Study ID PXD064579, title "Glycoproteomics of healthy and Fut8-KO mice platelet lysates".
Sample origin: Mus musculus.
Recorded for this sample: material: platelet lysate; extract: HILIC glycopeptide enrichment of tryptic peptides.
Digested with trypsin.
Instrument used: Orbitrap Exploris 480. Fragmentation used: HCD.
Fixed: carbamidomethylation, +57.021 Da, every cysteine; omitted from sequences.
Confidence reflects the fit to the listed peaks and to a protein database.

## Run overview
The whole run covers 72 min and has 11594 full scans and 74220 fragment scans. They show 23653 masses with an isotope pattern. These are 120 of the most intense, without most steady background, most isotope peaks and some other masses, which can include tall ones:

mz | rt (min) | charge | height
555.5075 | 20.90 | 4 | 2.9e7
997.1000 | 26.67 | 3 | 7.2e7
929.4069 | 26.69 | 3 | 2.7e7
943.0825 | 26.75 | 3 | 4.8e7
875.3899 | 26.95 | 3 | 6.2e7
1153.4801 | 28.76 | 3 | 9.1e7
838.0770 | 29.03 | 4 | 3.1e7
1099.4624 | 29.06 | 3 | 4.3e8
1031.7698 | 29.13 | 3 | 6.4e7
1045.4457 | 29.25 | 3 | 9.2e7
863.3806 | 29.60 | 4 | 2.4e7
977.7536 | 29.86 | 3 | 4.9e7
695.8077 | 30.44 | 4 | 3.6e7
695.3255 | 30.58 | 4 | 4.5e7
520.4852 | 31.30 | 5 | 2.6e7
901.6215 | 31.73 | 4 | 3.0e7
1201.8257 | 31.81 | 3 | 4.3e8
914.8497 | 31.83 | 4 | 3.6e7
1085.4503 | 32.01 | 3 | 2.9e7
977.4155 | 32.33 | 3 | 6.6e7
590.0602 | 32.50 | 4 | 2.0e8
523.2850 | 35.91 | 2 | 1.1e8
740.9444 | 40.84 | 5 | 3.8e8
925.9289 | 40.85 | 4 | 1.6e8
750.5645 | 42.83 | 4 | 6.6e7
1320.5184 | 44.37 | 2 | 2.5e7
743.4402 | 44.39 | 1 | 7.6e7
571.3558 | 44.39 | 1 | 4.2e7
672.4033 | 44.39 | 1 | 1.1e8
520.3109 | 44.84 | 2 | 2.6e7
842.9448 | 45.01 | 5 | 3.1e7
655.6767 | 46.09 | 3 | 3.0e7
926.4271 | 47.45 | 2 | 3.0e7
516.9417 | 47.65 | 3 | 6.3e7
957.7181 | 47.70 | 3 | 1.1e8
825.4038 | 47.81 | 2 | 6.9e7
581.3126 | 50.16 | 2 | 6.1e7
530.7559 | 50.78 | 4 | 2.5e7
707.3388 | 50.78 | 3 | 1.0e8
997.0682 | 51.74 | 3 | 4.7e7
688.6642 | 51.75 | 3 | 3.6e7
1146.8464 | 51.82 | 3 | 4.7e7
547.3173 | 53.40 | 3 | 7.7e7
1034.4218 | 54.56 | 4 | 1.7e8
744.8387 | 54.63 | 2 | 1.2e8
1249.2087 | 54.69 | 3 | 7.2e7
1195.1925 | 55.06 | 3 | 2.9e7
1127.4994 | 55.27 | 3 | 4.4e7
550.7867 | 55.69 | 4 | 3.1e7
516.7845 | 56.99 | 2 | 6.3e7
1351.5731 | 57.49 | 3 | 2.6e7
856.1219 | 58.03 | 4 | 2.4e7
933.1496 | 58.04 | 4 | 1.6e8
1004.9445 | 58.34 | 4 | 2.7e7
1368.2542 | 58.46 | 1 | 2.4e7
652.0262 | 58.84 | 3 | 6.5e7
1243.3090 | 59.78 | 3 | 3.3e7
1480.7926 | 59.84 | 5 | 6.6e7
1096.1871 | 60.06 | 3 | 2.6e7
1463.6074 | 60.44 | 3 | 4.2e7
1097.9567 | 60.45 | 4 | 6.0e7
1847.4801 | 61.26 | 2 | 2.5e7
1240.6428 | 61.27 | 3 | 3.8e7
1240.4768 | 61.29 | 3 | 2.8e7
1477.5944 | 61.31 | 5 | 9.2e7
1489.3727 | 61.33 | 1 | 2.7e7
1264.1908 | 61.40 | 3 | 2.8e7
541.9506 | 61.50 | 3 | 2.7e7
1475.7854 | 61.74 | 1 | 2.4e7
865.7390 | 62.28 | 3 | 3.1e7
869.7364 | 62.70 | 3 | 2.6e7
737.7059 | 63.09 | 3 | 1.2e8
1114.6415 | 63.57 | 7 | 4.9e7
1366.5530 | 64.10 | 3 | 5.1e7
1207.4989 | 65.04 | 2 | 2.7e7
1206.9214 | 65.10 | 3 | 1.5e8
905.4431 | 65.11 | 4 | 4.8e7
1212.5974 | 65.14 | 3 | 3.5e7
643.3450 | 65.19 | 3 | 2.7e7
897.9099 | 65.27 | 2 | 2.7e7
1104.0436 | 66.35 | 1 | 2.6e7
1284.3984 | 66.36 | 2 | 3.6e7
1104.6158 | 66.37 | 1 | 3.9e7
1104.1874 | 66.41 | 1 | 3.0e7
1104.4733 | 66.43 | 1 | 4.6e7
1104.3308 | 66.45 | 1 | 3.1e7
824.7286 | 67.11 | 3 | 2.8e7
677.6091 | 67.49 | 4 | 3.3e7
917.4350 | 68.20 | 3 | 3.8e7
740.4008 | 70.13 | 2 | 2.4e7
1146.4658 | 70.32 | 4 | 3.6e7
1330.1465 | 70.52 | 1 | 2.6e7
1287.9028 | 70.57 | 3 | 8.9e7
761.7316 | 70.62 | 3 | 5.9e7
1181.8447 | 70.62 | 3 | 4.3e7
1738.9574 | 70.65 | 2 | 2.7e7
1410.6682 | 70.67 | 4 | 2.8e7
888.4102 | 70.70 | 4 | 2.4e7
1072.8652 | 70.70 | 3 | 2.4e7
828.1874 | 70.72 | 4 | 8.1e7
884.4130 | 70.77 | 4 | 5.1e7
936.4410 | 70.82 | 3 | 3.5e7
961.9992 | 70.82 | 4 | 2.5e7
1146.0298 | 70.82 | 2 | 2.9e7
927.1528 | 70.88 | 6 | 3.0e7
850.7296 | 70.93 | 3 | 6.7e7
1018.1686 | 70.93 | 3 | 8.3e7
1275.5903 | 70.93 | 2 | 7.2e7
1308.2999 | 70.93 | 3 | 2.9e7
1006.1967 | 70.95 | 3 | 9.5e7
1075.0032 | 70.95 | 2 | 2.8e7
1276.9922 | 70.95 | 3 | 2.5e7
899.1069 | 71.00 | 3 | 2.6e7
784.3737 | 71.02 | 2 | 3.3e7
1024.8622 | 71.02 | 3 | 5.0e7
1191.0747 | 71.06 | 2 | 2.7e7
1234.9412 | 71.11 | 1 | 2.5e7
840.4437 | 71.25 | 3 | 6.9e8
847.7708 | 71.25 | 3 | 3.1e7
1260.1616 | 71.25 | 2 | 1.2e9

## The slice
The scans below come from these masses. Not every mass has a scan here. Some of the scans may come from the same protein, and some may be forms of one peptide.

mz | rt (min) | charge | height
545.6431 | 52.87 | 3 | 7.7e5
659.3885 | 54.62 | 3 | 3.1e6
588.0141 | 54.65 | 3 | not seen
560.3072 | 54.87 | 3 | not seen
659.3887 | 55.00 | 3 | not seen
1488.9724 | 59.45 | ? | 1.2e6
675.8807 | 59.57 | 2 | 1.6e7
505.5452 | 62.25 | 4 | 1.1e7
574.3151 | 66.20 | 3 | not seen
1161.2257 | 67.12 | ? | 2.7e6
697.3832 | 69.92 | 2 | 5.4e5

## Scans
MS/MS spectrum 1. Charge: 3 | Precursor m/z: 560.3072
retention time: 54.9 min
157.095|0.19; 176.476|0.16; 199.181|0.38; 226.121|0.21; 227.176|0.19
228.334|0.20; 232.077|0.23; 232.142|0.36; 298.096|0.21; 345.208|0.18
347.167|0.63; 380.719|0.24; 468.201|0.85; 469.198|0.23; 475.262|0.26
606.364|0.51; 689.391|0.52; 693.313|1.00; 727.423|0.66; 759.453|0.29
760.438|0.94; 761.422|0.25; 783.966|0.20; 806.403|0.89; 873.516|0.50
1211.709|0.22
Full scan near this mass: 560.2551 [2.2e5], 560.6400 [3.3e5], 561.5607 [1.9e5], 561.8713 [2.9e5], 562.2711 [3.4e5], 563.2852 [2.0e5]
Candidate: HCAVPQLIATLKN(deam)GR
How sure: almost certain, 99%
Peak identities: 232.142 -> y2+ | 347.167 -> y3+ | 475.262 -> y4+ | 689.391 -> y6+ | 760.438 -> y7+ | 380.719 -> y7++ | 873.516 -> y8+ | 1211.709 -> y11+ | 606.364 -> y11++ | 298.096 -> b2+ | 468.201 -> b4+ | 693.313 -> b6+ | 806.403 -> b7+ | 199.181 -> int LI-CO | 226.121 -> int PQ | 227.176 -> int LI | 232.077 -> int CA

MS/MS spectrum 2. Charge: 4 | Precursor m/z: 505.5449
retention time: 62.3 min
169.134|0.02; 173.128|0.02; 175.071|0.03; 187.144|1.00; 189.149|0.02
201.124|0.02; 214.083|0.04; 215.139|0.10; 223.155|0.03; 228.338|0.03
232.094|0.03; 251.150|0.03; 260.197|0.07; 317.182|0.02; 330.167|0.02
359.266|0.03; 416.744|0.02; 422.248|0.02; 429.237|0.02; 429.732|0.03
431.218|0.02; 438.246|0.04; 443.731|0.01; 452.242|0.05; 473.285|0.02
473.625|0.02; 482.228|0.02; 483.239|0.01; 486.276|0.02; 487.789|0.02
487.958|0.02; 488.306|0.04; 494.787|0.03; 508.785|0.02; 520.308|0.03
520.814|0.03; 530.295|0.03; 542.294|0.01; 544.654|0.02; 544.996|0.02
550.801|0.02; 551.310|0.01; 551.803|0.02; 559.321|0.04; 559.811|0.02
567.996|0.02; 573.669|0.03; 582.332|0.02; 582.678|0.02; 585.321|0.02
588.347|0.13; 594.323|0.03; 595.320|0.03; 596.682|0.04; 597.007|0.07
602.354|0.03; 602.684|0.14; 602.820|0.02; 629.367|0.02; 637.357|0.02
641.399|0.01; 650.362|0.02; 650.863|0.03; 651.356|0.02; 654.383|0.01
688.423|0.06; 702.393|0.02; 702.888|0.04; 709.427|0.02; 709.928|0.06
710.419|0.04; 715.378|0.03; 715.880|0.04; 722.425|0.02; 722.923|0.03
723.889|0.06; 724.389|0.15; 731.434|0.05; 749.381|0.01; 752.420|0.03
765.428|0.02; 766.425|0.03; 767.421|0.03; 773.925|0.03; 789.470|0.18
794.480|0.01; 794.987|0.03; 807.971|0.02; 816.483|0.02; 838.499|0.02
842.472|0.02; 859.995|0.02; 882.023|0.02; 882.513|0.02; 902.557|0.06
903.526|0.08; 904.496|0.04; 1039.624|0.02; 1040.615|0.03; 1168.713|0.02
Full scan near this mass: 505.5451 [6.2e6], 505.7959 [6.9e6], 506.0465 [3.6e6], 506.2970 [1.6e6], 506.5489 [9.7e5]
Candidate: no confident match

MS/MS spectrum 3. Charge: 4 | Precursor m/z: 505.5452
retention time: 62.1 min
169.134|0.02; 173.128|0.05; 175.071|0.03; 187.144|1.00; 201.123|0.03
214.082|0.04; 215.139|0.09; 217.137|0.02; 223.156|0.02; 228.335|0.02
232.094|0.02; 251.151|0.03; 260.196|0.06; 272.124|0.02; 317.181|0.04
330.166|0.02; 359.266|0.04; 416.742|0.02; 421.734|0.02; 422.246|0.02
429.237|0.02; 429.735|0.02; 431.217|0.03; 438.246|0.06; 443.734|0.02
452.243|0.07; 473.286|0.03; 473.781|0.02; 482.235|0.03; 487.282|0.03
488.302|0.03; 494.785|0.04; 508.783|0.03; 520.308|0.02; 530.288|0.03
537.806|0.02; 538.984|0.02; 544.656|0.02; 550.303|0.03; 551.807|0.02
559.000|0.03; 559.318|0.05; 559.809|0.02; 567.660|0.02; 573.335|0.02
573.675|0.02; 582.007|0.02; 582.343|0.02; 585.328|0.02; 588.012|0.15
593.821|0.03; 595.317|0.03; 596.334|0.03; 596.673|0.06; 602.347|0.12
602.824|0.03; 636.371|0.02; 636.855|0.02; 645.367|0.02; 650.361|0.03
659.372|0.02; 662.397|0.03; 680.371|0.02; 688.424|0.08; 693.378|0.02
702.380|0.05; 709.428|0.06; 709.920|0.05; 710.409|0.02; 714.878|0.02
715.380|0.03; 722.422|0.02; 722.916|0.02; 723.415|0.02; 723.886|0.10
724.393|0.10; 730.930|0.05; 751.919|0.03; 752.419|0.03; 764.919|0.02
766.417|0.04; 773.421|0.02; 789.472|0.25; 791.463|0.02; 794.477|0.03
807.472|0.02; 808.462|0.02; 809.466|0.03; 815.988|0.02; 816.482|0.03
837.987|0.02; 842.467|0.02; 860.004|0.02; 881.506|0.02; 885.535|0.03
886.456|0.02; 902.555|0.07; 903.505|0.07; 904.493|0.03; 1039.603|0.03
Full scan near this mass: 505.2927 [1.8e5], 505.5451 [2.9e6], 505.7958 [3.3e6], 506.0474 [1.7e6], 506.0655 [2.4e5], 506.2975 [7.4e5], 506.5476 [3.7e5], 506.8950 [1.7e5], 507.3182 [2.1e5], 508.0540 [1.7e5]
Candidate: TISSGIHLK(carb)HITSLEVIK
How sure: more likely than not, 80%
Peak identities: 260.196 -> y2+ | 359.266 -> y3+ | 488.302 -> y4+ | 688.424 -> y6+ | 789.472 -> y7+ | 902.555 -> y8+ | 1039.603 -> y9+ | 520.308 -> y9++ | 662.397 -> y11++ | 730.930 -> y12++ | 815.988 -> y14++ | 573.335 -> y15+++ | 602.347 -> y16+++ | 215.139 -> b2+ | 559.318 -> b6+ | 809.466 -> b8+ | 885.535 -> y8-NH3+ | 722.422 -> y12-NH3++ | 807.472 -> y14-NH3++ | 550.303 -> b10-H2O++ | 187.144 -> a2+ | 173.128 -> int IS-CO | 175.071 -> int SS | 201.123 -> int IS | 214.082 -> int SSG-H2O | 223.156 -> int IH-CO | 232.094 -> int SSG | 251.151 -> int IH | 330.166 -> int SLE | 429.237 -> int SLEV

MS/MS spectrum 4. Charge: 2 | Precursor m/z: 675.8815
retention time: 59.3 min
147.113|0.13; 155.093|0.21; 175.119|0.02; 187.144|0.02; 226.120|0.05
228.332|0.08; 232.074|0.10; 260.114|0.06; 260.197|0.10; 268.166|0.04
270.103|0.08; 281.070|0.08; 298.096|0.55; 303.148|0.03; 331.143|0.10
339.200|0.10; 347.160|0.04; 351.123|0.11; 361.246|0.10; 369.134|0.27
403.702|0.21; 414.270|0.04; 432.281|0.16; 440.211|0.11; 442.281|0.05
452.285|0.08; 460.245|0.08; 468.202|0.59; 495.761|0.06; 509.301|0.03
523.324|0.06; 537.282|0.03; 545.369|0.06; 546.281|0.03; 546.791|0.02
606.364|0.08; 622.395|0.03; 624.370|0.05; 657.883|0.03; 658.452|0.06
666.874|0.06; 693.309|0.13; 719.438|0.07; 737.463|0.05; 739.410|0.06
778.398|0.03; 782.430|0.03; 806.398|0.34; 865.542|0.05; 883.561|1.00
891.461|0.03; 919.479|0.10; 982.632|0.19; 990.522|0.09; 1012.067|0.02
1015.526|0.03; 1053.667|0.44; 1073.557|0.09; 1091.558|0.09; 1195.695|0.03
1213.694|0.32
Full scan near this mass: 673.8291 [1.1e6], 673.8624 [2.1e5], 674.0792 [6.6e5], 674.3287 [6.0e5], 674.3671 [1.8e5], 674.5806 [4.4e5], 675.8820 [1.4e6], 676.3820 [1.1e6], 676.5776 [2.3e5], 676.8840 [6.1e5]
Relative to scan 1, the neutral mass is about 328.15 Da lighter. Shared peaks include that scan's b2+, b4+, b6+ and b7+. Moved by the same mass: scan 1's y4+ to 147.113 (y1+ here), y6+ to 361.246 (y3+ here), y7+ to 432.281 (y4+ here), y8+ to 545.369 (y5+ here), y11+ to 883.561 (y8+ here).
Candidate: HCAVPQLIATLK
How sure: almost certain, 99%
Peak identities: 147.113 -> y1+ | 260.197 -> y2+ | 361.246 -> y3+ | 432.281 -> y4+ | 545.369 -> y5+ | 658.452 -> y6+ | 883.561 -> y8+ | 442.281 -> y8++ | 982.632 -> y9+ | 1053.667 -> y10+ | 1213.694 -> y11+ | 298.096 -> b2+ | 369.134 -> b3+ | 468.202 -> b4+ | 693.309 -> b6+ | 347.160 -> b6++ | 806.398 -> b7+ | 403.702 -> b7++ | 919.479 -> b8+ | 460.245 -> b8++ | 990.522 -> b9+ | 495.761 -> b9++ | 1091.558 -> b10+ | 546.281 -> b10++ | 414.270 -> y4-H2O+ | 865.542 -> y8-H2O+ | 1195.695 -> y11-H2O+ | 351.123 -> b3-H2O+ | 1073.557 -> b10-H2O+ | 537.282 -> b10-H2O++ | 270.103 -> a2+ | 778.398 -> a7+ | 666.874 -> p-H2O++ | 226.120 -> int PQ | 232.074 -> int CA | 268.166 -> int AVP | 331.143 -> int CAV | 339.200 -> int PQL | 452.285 -> int PQLI | 523.324 -> int PQLIA | 624.370 -> int PQLIAT

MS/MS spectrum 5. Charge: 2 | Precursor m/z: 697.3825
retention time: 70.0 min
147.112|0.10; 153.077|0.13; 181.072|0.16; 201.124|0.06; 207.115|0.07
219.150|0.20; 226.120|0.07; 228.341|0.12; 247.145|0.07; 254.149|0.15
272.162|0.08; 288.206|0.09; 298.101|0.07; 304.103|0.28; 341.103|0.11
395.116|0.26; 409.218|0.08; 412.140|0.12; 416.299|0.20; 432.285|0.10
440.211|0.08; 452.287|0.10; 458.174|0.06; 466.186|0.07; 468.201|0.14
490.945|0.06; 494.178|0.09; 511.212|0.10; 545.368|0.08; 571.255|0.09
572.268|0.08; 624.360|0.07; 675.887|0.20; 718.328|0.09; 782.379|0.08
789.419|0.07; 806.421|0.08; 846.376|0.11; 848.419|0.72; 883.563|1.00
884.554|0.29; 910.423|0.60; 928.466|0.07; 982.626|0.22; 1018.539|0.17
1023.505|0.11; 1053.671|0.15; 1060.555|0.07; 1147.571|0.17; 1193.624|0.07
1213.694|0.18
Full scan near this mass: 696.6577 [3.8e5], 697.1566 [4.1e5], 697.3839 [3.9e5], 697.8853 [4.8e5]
Compared with scan 4, this peptide measures about 43.00 Da heavier. Shared peaks include scan 4's y1+, y4+, y5+, y8+, y9+, y10+ and y11+. Moved by the same mass: that scan's b2+ to 341.103, b3+ to 412.140, b4+ to 511.212.
Candidate: (carb)-HCAVPQLIATLK
How sure: highly likely, 90%
Peak identities: 147.112 -> y1+ | 432.285 -> y4+ | 545.368 -> y5+ | 883.563 -> y8+ | 982.626 -> y9+ | 1053.671 -> y10+ | 1213.694 -> y11+ | 181.072 -> b1+ | 341.103 -> b2+ | 412.140 -> b3+ | 511.212 -> b4+ | 153.077 -> a1+ | 452.287 -> int PQLI

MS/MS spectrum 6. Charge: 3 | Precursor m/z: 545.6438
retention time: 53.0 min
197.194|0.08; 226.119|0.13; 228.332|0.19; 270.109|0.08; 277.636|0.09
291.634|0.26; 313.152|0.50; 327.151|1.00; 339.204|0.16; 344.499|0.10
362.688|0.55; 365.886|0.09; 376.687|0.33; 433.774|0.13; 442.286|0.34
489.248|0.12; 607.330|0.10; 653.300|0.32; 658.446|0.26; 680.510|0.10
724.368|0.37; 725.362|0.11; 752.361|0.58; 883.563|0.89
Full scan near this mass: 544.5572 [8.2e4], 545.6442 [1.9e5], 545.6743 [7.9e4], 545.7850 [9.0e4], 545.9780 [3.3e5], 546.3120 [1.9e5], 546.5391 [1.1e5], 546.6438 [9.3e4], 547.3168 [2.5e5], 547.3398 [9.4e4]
Against scan 4, this peptide measures about 284.16 Da heavier. Shared peaks include that scan's y6+, y8+ and y8++. Moved by the same mass, divided by the ion's charge: scan 4's b3+ to 653.300 (b6+ here), b4+ to 752.361 (b7+ here), b6++ to 489.248 (b9++ here).
Candidate: AGRHCAVPQLIATLK
How sure: highly likely, 90%
Peak identities: 658.446 -> y6+ | 883.563 -> y8+ | 442.286 -> y8++ | 291.634 -> b5++ | 653.300 -> b6+ | 327.151 -> b6++ | 752.361 -> b7+ | 376.687 -> b7++ | 489.248 -> b9++ | 433.774 -> y8-NH3++ | 724.368 -> a7+ | 226.119 -> int PQ | 339.204 -> int PQL

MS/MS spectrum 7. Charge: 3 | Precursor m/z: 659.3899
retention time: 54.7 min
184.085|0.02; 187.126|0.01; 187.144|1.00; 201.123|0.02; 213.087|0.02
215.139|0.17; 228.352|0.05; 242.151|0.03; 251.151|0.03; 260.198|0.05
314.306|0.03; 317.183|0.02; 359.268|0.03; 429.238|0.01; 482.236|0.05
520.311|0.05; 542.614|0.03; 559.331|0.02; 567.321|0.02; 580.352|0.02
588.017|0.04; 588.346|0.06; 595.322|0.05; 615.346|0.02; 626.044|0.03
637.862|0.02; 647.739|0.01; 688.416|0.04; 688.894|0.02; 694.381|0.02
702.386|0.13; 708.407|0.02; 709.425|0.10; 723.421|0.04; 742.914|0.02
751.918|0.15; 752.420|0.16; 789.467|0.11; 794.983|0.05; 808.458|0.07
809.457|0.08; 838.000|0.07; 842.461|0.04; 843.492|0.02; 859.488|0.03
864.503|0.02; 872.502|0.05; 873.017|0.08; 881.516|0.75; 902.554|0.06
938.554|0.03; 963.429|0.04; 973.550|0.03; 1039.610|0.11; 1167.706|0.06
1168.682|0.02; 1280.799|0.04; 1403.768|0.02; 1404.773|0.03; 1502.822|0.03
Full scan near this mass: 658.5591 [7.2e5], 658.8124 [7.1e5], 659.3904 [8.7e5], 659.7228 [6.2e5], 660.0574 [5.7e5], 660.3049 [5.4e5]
Candidate: TISSGIHLKHITSLEVIK
How sure: almost certain, 99%
Peak identities: 260.198 -> y2+ | 359.268 -> y3+ | 688.416 -> y6+ | 789.467 -> y7+ | 902.554 -> y8+ | 1039.610 -> y9+ | 520.311 -> y9++ | 1167.706 -> y10+ | 1280.799 -> y11+ | 709.425 -> y12++ | 838.000 -> y15++ | 881.516 -> y16++ | 215.139 -> b2+ | 809.457 -> b8+ | 872.502 -> y16-H2O++ | 873.017 -> y16-NH3++ | 187.144 -> a2+ | 201.123 -> int IS | 251.151 -> int IH | 429.238 -> int SLEV

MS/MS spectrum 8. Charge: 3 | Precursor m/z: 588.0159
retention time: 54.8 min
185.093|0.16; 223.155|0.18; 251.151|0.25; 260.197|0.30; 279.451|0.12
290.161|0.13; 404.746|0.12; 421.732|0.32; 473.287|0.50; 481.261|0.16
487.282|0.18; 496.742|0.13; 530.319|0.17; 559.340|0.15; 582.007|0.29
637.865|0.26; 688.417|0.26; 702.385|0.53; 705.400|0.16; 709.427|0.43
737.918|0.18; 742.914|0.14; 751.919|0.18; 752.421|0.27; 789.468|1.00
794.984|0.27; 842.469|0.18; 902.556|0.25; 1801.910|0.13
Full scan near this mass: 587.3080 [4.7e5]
Against scan 7, this peptide measures about 214.12 Da lighter. Recurring here: that scan's y2+, y6+, y7+, y8+ and y12++.
Candidate: SSGIHLKHITSLEVIK
How sure: highly likely, 90%
Peak identities: 260.197 -> y2+ | 688.417 -> y6+ | 789.468 -> y7+ | 902.556 -> y8+ | 709.427 -> y12++ | 487.282 -> b9++ | 637.865 -> b12++ | 702.385 -> b13++ | 751.919 -> b14++ | 705.400 -> b7-H2O+ | 842.469 -> b8-H2O+ | 421.732 -> b8-H2O++ | 742.914 -> b14-H2O++ | 582.007 -> p-H2O+++ | 223.155 -> int IH-CO | 251.151 -> int IH | 752.421 -> b14++ M+1

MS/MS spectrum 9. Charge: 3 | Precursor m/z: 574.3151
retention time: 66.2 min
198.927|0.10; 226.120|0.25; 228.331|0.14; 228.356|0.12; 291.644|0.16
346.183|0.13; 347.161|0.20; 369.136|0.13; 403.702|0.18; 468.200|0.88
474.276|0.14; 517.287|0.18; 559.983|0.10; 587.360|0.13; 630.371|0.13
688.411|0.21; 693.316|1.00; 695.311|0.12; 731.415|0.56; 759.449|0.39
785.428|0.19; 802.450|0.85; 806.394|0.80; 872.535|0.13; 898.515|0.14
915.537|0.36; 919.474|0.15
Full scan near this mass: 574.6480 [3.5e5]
Against scan 1, the neutral mass is about 42.02 Da heavier. Shared peaks include that scan's b4+, b6+ and b7+. Moved by the same mass: scan 1's y4+ to 517.287, y6+ to 731.415, y7+ to 802.450, y8+ to 915.537.
Candidate: HCAVPQLIATLK(carb)NGR
How sure: highly likely, 90%
Peak identities: 346.183 -> y3+ | 517.287 -> y4+ | 630.371 -> y5+ | 731.415 -> y6+ | 802.450 -> y7+ | 915.537 -> y8+ | 369.136 -> b3+ | 468.200 -> b4+ | 693.316 -> b6+ | 347.161 -> b6++ | 806.394 -> b7+ | 403.702 -> b7++ | 919.474 -> b8+ | 785.428 -> y7-NH3+ | 898.515 -> y8-NH3+ | 226.120 -> int PQ

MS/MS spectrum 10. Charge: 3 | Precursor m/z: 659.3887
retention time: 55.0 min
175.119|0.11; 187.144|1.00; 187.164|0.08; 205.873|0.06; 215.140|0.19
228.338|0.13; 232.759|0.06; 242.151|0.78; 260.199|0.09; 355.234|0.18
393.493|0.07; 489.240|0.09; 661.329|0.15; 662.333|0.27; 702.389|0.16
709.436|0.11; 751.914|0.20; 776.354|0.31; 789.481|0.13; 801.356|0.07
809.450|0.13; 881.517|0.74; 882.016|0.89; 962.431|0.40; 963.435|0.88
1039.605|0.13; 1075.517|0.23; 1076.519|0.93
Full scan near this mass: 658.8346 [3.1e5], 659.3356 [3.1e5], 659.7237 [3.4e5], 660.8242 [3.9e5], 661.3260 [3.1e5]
The same precursor as scan 7 and at about the same time. Shared peaks include that scan's b2+, b8+, y2+, y7+, y9+, y12++ and y16++.
Candidate: TISSGIHLKHITSLEVIK
How sure: highly likely, 90%
Peak identities: 260.199 -> y2+ | 789.481 -> y7+ | 1039.605 -> y9+ | 709.436 -> y12++ | 881.517 -> y16++ | 215.140 -> b2+ | 809.450 -> b8+ | 187.144 -> a2+ | 882.016 -> y16++ M+1
Likely also present: LQIWDTAGQER (2+), giving 175.119 -> y1+ | 242.151 -> b2+ | 355.234 -> b3+ | 661.329 -> y6+ | 776.354 -> y7+ | 962.431 -> y8+ | 1075.517 -> y9+

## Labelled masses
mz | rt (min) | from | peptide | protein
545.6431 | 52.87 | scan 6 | AGRHCAVPQLIATLK | Pf4
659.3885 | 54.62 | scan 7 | TISSGIHLKHITSLEVIK | Pf4
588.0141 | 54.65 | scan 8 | SSGIHLKHITSLEVIK | Pf4
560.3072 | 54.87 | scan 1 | HCAVPQLIATLKN(deam)GR | Pf4
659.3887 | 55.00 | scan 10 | TISSGIHLKHITSLEVIK | Pf4
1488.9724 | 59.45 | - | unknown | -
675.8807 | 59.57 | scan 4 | HCAVPQLIATLK | Pf4
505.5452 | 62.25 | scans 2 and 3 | TISSGIHLK(carb)HITSLEVIK (uncertain) | Pf4, if the peptide is right
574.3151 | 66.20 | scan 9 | HCAVPQLIATLK(carb)NGR | Pf4
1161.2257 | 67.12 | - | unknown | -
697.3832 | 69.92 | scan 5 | (carb)-HCAVPQLIATLK | Pf4

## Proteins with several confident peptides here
- Scans 1, 4, 5, 6, 7, 8, 9 and 10: 5 peptides of Platelet factor 4 (Pf4, Q9Z126). These scans cover residues 49-84 of its 105 residues. Scan 3 may belong here too.